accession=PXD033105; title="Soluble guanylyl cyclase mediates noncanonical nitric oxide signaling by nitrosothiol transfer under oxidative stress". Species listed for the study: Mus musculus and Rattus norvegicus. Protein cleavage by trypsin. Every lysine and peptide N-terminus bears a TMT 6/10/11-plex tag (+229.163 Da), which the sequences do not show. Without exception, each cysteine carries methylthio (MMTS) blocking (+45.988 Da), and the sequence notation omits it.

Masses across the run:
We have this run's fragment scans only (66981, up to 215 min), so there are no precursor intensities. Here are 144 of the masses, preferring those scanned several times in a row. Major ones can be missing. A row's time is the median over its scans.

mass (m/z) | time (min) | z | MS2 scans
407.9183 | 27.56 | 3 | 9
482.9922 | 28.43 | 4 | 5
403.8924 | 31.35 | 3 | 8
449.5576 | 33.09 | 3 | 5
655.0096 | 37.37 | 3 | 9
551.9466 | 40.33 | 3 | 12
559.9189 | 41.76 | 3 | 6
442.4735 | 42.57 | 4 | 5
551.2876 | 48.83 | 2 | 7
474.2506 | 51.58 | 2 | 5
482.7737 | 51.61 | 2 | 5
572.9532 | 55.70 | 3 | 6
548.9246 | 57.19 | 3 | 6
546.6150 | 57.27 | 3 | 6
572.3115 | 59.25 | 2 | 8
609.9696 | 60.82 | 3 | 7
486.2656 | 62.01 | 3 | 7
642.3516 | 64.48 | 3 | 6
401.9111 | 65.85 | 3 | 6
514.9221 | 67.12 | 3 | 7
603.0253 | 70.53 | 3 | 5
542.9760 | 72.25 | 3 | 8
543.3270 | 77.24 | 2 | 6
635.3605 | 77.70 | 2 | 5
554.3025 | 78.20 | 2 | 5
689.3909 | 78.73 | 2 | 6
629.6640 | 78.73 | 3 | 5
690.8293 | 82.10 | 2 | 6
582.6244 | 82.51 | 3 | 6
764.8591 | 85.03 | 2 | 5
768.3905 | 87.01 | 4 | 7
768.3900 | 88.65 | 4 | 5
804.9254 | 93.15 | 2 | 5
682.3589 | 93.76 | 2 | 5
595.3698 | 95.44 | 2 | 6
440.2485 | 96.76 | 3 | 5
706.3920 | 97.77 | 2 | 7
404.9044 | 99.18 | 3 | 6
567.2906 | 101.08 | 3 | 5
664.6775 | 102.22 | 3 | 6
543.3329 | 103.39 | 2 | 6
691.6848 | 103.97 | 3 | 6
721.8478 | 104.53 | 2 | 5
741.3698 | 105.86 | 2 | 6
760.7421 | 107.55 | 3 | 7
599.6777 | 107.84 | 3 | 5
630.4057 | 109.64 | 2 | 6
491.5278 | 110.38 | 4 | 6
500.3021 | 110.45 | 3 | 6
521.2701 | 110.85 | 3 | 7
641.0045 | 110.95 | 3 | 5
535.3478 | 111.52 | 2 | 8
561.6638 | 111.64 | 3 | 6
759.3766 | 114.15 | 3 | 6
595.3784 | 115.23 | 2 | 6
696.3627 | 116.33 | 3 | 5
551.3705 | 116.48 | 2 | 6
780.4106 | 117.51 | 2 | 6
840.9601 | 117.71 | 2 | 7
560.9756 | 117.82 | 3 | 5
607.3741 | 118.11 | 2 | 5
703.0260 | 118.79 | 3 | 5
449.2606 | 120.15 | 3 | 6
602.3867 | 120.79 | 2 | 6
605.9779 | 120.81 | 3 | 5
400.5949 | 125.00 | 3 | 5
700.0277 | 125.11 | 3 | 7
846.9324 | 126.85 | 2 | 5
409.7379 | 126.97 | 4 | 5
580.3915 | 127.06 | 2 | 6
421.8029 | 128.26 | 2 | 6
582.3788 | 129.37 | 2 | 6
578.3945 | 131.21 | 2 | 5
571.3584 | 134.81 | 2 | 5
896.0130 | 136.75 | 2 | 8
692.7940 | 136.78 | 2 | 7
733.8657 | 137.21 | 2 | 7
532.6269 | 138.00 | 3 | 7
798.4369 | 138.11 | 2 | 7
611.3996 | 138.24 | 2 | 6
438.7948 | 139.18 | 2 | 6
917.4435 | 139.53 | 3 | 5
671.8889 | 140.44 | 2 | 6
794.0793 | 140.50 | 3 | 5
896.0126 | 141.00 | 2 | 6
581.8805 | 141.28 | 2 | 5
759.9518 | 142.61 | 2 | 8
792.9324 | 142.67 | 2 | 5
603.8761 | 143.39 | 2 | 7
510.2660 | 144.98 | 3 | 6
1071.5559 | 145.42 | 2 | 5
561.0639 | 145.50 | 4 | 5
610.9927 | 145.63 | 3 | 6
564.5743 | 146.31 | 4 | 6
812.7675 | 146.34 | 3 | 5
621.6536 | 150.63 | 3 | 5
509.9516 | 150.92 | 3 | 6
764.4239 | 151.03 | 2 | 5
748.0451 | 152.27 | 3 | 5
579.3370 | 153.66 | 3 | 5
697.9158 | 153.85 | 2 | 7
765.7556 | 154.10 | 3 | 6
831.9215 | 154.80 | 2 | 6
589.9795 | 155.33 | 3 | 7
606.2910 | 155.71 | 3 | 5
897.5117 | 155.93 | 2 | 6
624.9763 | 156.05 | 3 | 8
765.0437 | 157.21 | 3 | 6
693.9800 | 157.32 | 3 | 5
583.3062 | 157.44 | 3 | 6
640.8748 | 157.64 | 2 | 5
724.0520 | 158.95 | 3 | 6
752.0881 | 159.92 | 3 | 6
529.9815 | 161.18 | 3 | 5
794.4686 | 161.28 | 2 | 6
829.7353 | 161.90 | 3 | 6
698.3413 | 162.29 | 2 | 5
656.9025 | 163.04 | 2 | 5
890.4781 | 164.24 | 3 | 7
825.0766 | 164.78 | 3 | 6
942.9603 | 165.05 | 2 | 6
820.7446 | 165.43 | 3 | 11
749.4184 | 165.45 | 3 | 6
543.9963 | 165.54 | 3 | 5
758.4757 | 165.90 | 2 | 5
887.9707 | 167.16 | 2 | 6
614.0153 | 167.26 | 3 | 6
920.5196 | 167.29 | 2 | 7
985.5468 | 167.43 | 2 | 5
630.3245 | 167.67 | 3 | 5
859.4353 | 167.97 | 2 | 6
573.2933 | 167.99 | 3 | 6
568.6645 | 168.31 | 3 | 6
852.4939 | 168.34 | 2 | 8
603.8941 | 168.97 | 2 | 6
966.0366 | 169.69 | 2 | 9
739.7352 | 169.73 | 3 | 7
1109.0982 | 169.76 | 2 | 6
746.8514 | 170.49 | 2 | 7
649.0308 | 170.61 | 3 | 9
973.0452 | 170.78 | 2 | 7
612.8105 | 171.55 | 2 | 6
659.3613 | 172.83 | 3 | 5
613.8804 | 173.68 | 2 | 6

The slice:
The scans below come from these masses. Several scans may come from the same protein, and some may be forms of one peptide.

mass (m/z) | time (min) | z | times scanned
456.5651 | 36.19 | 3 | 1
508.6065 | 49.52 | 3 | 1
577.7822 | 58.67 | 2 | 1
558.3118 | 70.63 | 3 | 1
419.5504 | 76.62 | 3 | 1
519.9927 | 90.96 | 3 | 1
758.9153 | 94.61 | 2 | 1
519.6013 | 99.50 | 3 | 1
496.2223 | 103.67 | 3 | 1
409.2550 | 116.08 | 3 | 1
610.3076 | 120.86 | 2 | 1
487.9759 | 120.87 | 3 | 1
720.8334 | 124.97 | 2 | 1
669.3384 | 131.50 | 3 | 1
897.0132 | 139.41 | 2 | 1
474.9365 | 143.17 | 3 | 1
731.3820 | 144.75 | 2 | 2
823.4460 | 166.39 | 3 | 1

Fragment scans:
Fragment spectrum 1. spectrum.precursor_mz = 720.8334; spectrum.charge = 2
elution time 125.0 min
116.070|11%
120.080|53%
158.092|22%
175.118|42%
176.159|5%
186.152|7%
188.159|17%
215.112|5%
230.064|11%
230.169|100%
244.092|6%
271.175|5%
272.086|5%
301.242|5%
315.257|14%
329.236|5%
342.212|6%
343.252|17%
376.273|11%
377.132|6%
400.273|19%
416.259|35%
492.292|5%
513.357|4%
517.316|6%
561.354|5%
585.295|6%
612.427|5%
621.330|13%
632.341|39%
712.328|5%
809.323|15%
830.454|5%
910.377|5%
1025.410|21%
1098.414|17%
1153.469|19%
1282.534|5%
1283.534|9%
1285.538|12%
Sequences that fit:
1) LSSDCEDQIR, probability 99%
Source protein: Golgi apparatus protein 1 (Glg1, Q62638, Rattus norvegicus)
Identified fragments: y1-NH3+ at 158.092 | y1+ at 175.118 | tag ion at 230.169 | internal DQ at 244.092 | y2-NH3+ at 271.175 | a1+ at 315.257 | b1+ at 343.252 | y3+ at 416.259 | b3+ at 517.316 | b4+ at 632.341 | y6+ at 809.323 | b6+ at 910.377 | b7+ at 1025.410 | y9+ at 1098.414 | b8+ at 1153.469

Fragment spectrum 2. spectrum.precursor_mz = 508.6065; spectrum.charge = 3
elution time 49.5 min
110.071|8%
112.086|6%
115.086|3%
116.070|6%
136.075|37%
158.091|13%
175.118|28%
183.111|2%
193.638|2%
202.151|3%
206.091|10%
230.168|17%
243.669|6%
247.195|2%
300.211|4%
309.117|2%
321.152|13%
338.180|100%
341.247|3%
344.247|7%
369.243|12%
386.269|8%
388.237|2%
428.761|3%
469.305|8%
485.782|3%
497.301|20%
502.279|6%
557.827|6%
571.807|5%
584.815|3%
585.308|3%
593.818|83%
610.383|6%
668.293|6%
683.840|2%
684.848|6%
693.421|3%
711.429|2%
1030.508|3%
Sequences that fit:
1) RQITQNTDYR, probability 99%
Source protein: Golgi apparatus protein 1 (Glg1, Q62638, Rattus norvegicus)
Identified fragments: immonium R-NH3 at 112.086 | immonium Y at 136.075 | y1-NH3+ at 158.091 | y1+ at 175.118 | b1++ at 193.638 | tag ion at 230.168 | y2-NH3+ at 321.152 | y2+ at 338.180 | b1+ at 386.269 | b5++ at 428.761 | b6++ at 485.782 | b2-NH3+ at 497.301 | b8-H2O++ at 584.815 | b8-NH3++ at 585.308 | b8++ at 593.818 | b3-NH3+ at 610.383 | y5+ at 668.293 | b4-NH3+ at 711.429

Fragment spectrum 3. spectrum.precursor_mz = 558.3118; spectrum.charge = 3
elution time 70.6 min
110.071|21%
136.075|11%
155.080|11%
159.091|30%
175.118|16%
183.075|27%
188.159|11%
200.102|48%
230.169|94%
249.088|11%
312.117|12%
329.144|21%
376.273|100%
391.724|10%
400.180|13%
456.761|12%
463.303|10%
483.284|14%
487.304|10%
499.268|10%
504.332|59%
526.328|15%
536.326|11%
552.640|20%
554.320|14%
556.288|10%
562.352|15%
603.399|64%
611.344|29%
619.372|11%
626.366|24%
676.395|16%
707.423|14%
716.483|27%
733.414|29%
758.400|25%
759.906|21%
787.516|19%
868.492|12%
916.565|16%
Sequences that fit:
1) RGGAGPGGTGGGWK, probability 90%
Source protein: Golgi apparatus protein 1 (Glg1, Q62638, Rattus norvegicus)
Identified fragments: immonium W at 159.091 | tag ion at 230.169 | y1+ at 376.273 | b7++ at 391.724 | b3-NH3+ at 483.284 | b10++ at 499.268 | precursor-NH3+++ at 552.640 | b4-NH3+ at 554.320 | b12++ at 556.288 | y2+ at 562.352 | b5-NH3+ at 611.344 | y3+ at 619.372 | y4+ at 676.395 | y5+ at 733.414

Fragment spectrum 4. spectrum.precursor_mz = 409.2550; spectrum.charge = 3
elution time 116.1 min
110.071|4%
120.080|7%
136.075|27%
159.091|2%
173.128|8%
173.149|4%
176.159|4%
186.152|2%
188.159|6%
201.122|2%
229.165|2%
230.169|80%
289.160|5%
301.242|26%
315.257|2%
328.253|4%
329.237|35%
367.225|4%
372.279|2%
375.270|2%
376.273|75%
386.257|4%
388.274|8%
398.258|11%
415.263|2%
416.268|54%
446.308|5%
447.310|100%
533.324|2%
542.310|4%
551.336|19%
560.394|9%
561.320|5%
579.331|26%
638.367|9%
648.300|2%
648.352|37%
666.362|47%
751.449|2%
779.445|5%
Sequences that fit:
1) VSYSLAK, probability 99%
Source protein: Golgi apparatus protein 1 (Glg1, Q62638, Rattus norvegicus)
Identified fragments: immonium Y at 136.075 | internal SL-CO at 173.128 | internal SL at 201.122 | tag ion at 230.169 | a1+ at 301.242 | b1+ at 329.237 | y1+ at 376.273 | a2+ at 388.274 | b2-H2O+ at 398.258 | b2+ at 416.268 | y2+ at 447.310 | a3+ at 551.336 | y3+ at 560.394 | b3-H2O+ at 561.320 | b3+ at 579.331 | a4+ at 638.367 | b4-H2O+ at 648.352 | b4+ at 666.362 | a5+ at 751.449 | b5+ at 779.445

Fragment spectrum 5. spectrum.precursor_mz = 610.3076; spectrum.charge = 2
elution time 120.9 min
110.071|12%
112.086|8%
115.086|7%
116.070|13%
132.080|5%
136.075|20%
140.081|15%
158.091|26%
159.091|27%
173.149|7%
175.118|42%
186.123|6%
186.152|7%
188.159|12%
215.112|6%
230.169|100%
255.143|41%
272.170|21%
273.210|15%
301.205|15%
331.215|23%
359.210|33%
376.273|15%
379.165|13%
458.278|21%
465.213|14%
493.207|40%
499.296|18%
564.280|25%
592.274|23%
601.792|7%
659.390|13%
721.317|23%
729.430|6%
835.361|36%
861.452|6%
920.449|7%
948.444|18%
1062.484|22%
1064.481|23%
Sequences that fit:
1) CNVENLPR, probability 99%
Source protein: Golgi apparatus protein 1 (Glg1, Q62638, Rattus norvegicus)
Identified fragments: immonium R-NH3 at 112.086 | y1-NH3+ at 158.091 | y1+ at 175.118 | tag ion at 230.169 | y2-NH3+ at 255.143 | y2+ at 272.170 | b1+ at 379.165 | a2+ at 465.213 | b2+ at 493.207 | y4+ at 499.296 | a3+ at 564.280 | b3+ at 592.274 | precursor-NH3++ at 601.792 | b4+ at 721.317 | b5+ at 835.361 | a6+ at 920.449 | b6+ at 948.444

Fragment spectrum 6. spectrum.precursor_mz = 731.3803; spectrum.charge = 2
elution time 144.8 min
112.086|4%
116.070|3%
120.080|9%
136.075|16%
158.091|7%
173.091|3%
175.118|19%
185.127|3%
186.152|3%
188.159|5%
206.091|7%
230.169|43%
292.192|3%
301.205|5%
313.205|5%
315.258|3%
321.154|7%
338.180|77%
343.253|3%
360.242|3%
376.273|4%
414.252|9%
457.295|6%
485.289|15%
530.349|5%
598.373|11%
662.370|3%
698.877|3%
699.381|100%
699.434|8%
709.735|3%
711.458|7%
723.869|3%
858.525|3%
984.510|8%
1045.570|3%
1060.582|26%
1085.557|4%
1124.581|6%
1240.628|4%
Sequences that fit:
1) M(ox)TAIIFSDYR, probability 99%
Source protein: Golgi apparatus protein 1 (Glg1, Q62638, Rattus norvegicus)
Identified fragments: immonium R-NH3 at 112.086 | immonium F at 120.080 | immonium Y at 136.075 | y1-NH3+ at 158.091 | y1+ at 175.118 | tag ion at 230.169 | y2-NH3+ at 321.154 | y2+ at 338.180 | b2-CH4SO+ at 414.252 | b3-CH4SO+ at 485.289 | b4-CH4SO+ at 598.373 | b4+ at 662.370 | precursor-CH4SO++ at 699.381 | b5-CH4SO+ at 711.458 | b6-CH4SO+ at 858.525 | y8+ at 984.510 | b8-CH4SO+ at 1060.582 | y9+ at 1085.557 | b8+ at 1124.581

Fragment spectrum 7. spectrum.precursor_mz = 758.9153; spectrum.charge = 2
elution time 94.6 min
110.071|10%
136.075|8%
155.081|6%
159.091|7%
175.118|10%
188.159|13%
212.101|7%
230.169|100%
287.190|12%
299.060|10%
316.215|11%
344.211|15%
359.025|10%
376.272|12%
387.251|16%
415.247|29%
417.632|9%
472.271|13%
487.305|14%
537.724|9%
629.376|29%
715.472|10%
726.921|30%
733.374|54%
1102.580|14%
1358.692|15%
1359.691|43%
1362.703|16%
Sequences that fit:
1) GGAGPGGTGGGWK, probability 75%
Source protein: Golgi apparatus protein 1 (Glg1, Q62638, Rattus norvegicus), if the peptide is right
Identified fragments: immonium W at 159.091 | internal GPG at 212.101 | tag ion at 230.169 | b1+ at 287.190 | a2+ at 316.215 | b2+ at 344.211 | y1+ at 376.272 | a3+ at 387.251 | b3+ at 415.247 | b4+ at 472.271 | y10+ at 1102.580

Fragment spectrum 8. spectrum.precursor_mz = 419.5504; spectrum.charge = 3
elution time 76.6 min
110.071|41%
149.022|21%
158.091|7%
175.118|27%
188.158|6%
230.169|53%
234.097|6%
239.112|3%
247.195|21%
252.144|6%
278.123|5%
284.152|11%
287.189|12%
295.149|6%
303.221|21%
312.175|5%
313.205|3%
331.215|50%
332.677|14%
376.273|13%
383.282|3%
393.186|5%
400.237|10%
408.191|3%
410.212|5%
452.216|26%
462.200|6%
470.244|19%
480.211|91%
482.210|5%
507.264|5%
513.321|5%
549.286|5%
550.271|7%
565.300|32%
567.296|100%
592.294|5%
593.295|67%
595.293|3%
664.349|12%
Sequences that fit:
1) TCLPPGTHR, probability 99%
Source protein: Probable aminopeptidase NPEPL1 (Npepl1, Q6NSR8, Mus musculus)
Identified fragments: immonium H at 110.071 | y1-NH3+ at 158.091 | y1+ at 175.118 | tag ion at 230.169 | internal TH at 239.112 | y5++ at 284.152 | y2-NH3+ at 295.149 | a1+ at 303.221 | y2+ at 312.175 | b1+ at 331.215 | y6++ at 332.677 | internal PGTH at 393.186 | a2+ at 452.216 | b2-H2O+ at 462.200 | y4+ at 470.244 | b2+ at 480.211 | y5-H2O+ at 549.286 | y5-NH3+ at 550.271 | a3+ at 565.300 | y5+ at 567.296 | b3+ at 593.295 | y6+ at 664.349

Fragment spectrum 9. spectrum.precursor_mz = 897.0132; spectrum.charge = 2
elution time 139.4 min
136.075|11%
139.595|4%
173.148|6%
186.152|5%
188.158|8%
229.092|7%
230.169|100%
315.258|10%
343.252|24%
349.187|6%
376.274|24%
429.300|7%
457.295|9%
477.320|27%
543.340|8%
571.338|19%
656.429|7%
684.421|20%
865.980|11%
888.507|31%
Sequences that fit:
1) LNNIYQNNLTK, probability 99%
Source protein: Glutathione reductase (Gsr, A0A8I6A0A3, Rattus norvegicus)
Identified fragments: immonium Y at 136.075 | internal NN at 229.092 | tag ion at 230.169 | a1+ at 315.258 | b1+ at 343.252 | y1+ at 376.274 | a2+ at 429.300 | b2+ at 457.295 | y2+ at 477.320 | a3+ at 543.340 | b3+ at 571.338 | a4+ at 656.429 | b4+ at 684.421 | precursor-NH3++ at 888.507

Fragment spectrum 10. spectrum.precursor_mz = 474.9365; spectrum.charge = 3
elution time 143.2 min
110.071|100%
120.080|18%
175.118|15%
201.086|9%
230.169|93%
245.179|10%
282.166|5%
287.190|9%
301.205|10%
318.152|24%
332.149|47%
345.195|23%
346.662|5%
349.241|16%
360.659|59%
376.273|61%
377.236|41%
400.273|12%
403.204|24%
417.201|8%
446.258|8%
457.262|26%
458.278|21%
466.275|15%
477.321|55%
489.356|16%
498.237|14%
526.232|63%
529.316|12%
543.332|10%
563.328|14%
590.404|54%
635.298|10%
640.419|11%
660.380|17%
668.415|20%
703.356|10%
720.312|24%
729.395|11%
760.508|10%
Sequences that fit:
1) FCHGILTK, probability 99%
Source protein: Golgi apparatus protein 1 (Glg1, Q62638, Rattus norvegicus)
Identified fragments: immonium H at 110.071 | immonium F at 120.080 | tag ion at 230.169 | y3-NH3++ at 287.190 | b3++ at 332.149 | a1+ at 349.241 | b4++ at 360.659 | y1+ at 376.273 | b1+ at 377.236 | b5++ at 417.201 | y2+ at 477.321 | a2+ at 498.237 | b2+ at 526.232 | y3+ at 590.404 | a3+ at 635.298 | b4+ at 720.312 | y5+ at 760.508

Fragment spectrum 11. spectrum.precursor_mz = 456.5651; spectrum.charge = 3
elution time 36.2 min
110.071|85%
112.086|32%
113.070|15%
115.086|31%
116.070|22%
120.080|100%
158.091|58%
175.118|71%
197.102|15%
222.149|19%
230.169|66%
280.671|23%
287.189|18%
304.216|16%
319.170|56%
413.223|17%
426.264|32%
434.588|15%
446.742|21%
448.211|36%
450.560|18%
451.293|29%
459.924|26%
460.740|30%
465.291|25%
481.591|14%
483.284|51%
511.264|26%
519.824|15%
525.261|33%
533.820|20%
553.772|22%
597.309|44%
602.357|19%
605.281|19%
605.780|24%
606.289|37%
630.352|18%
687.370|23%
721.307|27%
Sequences that fit:
1) GRGFGSEEGSR, probability 99%
Source protein: RNA-binding protein 8A (Rbm8a, Q27W01, Rattus norvegicus)
Identified fragments: immonium R-NH3 at 112.086 | immonium F at 120.080 | y1-NH3+ at 158.091 | y1+ at 175.118 | b2++ at 222.149 | tag ion at 230.169 | b1+ at 287.189 | y3+ at 319.170 | b2-NH3+ at 426.264 | y4+ at 448.211 | precursor-H2O+++ at 450.560 | b7++ at 460.740 | b3-NH3+ at 483.284 | b8++ at 525.261 | b9++ at 553.772 | b4-NH3+ at 630.352 | b5-NH3+ at 687.370 | y7+ at 721.307

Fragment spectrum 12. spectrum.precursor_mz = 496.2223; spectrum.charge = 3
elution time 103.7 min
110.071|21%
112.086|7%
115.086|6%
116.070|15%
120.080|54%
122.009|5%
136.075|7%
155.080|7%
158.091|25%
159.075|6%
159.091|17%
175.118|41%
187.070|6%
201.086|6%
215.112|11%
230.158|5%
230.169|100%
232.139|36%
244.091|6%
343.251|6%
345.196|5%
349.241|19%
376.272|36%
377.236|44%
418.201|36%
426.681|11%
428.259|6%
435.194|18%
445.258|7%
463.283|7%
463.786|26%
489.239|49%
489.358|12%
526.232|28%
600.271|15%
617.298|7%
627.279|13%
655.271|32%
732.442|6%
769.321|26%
Sequences that fit:
1) FCENTQAGEGR, probability 99%
Source protein: Golgi apparatus protein 1 (Glg1, Q62638, Rattus norvegicus)
Identified fragments: immonium R-NH3 at 112.086 | immonium F at 120.080 | y1-NH3+ at 158.091 | internal GE-CO at 159.075 | y1+ at 175.118 | internal GE at 187.070 | y2-NH3+ at 215.112 | tag ion at 230.169 | y2+ at 232.139 | internal EN at 244.091 | a1+ at 349.241 | b1+ at 377.236 | y4+ at 418.201 | y5+ at 489.239 | b2+ at 526.232 | y6-NH3+ at 600.271 | y6+ at 617.298 | a3+ at 627.279 | b3+ at 655.271 | b4+ at 769.321

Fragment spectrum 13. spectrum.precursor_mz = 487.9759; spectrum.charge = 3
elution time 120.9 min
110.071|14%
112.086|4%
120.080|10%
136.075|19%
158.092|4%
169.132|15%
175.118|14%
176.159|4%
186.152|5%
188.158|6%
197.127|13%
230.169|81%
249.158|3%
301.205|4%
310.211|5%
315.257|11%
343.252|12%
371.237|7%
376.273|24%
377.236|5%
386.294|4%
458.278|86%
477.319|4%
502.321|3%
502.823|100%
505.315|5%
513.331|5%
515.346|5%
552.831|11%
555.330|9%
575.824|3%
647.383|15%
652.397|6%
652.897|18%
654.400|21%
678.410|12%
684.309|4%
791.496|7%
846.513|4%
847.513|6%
Sequences that fit:
1) LDPVLYRK, probability 95%
Source protein: Golgi apparatus protein 1 (Glg1, Q62638, Rattus norvegicus)
Identified fragments: immonium R-NH3 at 112.086 | immonium Y at 136.075 | internal PV-CO at 169.132 | internal PV at 197.127 | tag ion at 230.169 | internal PVL at 310.211 | a1+ at 315.257 | b1+ at 343.252 | y1+ at 376.273 | b2+ at 458.278 | y6++ at 502.823 | y2-NH3+ at 515.346 | b3+ at 555.330 | b4+ at 654.400 | y3-NH3+ at 678.410 | y4-NH3+ at 791.496

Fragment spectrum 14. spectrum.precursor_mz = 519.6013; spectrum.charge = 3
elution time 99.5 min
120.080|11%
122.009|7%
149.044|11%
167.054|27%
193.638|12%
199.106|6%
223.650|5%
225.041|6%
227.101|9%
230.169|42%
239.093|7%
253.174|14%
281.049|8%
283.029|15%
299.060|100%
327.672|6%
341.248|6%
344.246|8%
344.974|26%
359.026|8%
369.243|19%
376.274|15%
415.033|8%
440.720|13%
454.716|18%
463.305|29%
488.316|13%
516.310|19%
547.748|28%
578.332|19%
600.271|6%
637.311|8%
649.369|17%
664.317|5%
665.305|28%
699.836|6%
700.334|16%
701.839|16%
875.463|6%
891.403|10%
Sequences that fit:
1) RFCPEADSK, probability 99%
Source protein: Golgi apparatus protein 1 (Glg1, Q62638, Rattus norvegicus)
Identified fragments: immonium F at 120.080 | b1++ at 193.638 | tag ion at 230.169 | y1+ at 376.274 | b5++ at 454.716 | y2+ at 463.305 | b2-NH3+ at 516.310 | b7++ at 547.748 | y3+ at 578.332 | y4+ at 649.369 | b3-H2O+ at 664.317 | b3-NH3+ at 665.305 | y6+ at 875.463 | b5-NH3+ at 891.403

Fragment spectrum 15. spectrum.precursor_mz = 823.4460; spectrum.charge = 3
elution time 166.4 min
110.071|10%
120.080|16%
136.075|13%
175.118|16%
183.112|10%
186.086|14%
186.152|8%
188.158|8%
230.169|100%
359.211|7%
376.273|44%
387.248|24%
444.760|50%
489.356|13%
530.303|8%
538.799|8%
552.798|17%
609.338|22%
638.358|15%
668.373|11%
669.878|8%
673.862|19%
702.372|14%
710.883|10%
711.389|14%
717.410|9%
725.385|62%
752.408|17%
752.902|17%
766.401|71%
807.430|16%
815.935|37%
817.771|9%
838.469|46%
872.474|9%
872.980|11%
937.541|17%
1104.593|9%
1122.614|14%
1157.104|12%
Sequences that fit:
1) AKDDSELEGQVISCLK, probability 99%
Source protein: Golgi apparatus protein 1 (Glg1, Q62638, Rattus norvegicus)
Identified fragments: internal GQ at 186.086 | tag ion at 230.169 | y1+ at 376.273 | b3++ at 387.248 | b4++ at 444.760 | y2+ at 489.356 | b6++ at 552.798 | b7++ at 609.338 | y3+ at 638.358 | b8++ at 673.862 | b9++ at 702.372 | y4+ at 725.385 | b10++ at 766.401 | b11-NH3++ at 807.430 | b11++ at 815.935 | precursor-NH3+++ at 817.771 | y5+ at 838.469 | b12++ at 872.474 | b12++ isotope at 872.980 | y6+ at 937.541 | b6+ at 1104.593 | y8+ at 1122.614

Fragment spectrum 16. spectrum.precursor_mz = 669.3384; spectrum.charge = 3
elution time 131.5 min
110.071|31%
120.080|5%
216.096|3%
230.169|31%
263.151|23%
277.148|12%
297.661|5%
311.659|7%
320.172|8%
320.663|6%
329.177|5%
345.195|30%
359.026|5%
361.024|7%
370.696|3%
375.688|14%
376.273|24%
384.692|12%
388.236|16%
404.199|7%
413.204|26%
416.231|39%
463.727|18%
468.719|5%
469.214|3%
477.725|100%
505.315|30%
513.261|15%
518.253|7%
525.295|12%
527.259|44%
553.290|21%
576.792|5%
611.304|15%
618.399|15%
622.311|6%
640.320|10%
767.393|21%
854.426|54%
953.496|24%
Sequences that fit:
1) DAHSQGEVVSCLEK, probability 99%
Source protein: Golgi apparatus protein 1 (Glg1, Q62638, Rattus norvegicus)
Identified fragments: immonium H at 110.071 | internal SQ at 216.096 | tag ion at 230.169 | b3++ at 277.148 | b4-H2O++ at 311.659 | b4++ at 320.663 | b1+ at 345.195 | b5-H2O++ at 375.688 | y1+ at 376.273 | b5++ at 384.692 | a2+ at 388.236 | b6-H2O++ at 404.199 | b6++ at 413.204 | b2+ at 416.231 | b7-H2O++ at 468.719 | b7-NH3++ at 469.214 | b7++ at 477.725 | y2+ at 505.315 | b8-H2O++ at 518.253 | a3+ at 525.295 | b8++ at 527.259 | b3+ at 553.290 | b9++ at 576.792 | b10-H2O++ at 611.304 | y3+ at 618.399 | b4-H2O+ at 622.311 | b4+ at 640.320 | y4+ at 767.393 | y5+ at 854.426 | y6+ at 953.496

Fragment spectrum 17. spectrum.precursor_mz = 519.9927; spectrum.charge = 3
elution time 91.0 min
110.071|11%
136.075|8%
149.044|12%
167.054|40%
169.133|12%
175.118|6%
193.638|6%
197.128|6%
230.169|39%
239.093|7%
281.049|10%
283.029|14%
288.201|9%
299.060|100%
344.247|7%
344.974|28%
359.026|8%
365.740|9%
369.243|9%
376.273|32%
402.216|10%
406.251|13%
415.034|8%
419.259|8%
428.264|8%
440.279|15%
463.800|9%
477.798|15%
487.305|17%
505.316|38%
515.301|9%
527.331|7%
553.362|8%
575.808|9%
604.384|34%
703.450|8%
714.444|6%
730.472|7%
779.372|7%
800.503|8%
Sequences that fit:
1) RALSTPVVEK, probability 99%
Source protein: General transcription factor IIE subunit 2 (Gtf2e2, Q9D902, Mus musculus)
Identified fragments: b1++ at 193.638 | tag ion at 230.169 | y1+ at 376.273 | b6-H2O++ at 419.259 | b6++ at 428.264 | b2-NH3+ at 440.279 | b7++ at 477.798 | y2-H2O+ at 487.305 | y2+ at 505.316 | b8++ at 527.331 | b3-NH3+ at 553.362 | y3+ at 604.384 | y4+ at 703.450 | y5+ at 800.503

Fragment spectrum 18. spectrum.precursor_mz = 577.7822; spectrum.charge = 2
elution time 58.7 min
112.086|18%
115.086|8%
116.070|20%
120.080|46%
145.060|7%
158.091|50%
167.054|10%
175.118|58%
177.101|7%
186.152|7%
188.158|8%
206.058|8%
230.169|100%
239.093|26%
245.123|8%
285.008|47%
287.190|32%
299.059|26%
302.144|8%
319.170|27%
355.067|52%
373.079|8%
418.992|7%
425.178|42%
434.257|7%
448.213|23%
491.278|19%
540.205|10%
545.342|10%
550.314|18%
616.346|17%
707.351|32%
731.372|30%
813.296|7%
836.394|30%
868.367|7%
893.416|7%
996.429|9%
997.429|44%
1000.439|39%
Against scan 11, the neutral mass is about 213.12 Da lighter. Recurring here: that scan's b1+, y1+, y3+ and y4+.
Sequences that fit:
1) GFGSEEGSR, probability 99%
Source protein: RNA-binding protein 8A (Rbm8a, Q27W01, Rattus norvegicus)
Identified fragments: immonium R-NH3 at 112.086 | immonium F at 120.080 | y1-NH3+ at 158.091 | y1+ at 175.118 | tag ion at 230.169 | y2-NH3+ at 245.123 | b1+ at 287.190 | y3-NH3+ at 302.144 | y3+ at 319.170 | b2+ at 434.257 | y4+ at 448.213 | b3+ at 491.278 | b5+ at 707.351 | b6+ at 836.394 | y8+ at 868.367 | b7+ at 893.416

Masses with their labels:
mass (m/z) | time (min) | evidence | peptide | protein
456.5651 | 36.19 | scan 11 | GRGFGSEEGSR | Rbm8a
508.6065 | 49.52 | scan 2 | RQITQNTDYR | Glg1
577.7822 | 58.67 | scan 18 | GFGSEEGSR | Rbm8a
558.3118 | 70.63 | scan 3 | RGGAGPGGTGGGWK | Glg1
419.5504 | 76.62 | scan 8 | TCLPPGTHR | Npepl1
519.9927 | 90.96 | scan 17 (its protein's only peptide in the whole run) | RALSTPVVEK | Gtf2e2 (rests on one peptide)
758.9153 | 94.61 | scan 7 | GGAGPGGTGGGWK (uncertain) | Glg1, if the peptide is right
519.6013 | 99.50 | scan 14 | RFCPEADSK | Glg1
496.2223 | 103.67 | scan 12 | FCENTQAGEGR | Glg1
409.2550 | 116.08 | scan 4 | VSYSLAK | Glg1
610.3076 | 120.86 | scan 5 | CNVENLPR | Glg1
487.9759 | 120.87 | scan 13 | LDPVLYRK | Glg1
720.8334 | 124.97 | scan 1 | LSSDCEDQIR | Glg1
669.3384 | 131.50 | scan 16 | DAHSQGEVVSCLEK | Glg1
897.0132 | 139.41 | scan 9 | LNNIYQNNLTK | Gsr
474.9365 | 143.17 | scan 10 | FCHGILTK | Glg1
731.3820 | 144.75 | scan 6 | M(ox)TAIIFSDYR | Glg1
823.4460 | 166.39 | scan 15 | AKDDSELEGQVISCLK | Glg1

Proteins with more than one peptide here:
- Scans 1, 2, 3, 4, 5, 6, 10, 12, 13, 14, 15 and 16: 12 peptides of Golgi apparatus protein 1 (Glg1, Q62638, Rattus norvegicus). These scans cover residues 90-103, 215-224, 251-264, 315-325, 360-366, 377-384, 551-558, 882-890, 916-925, 941-964 and 972-981 of its 1171 residues. Scan 7 may belong here too.
- Scans 11 and 18: 2 peptides of RNA-binding protein 8A (Rbm8a, Q27W01, Rattus norvegicus). These scans cover residues 37-47 of its 174 residues.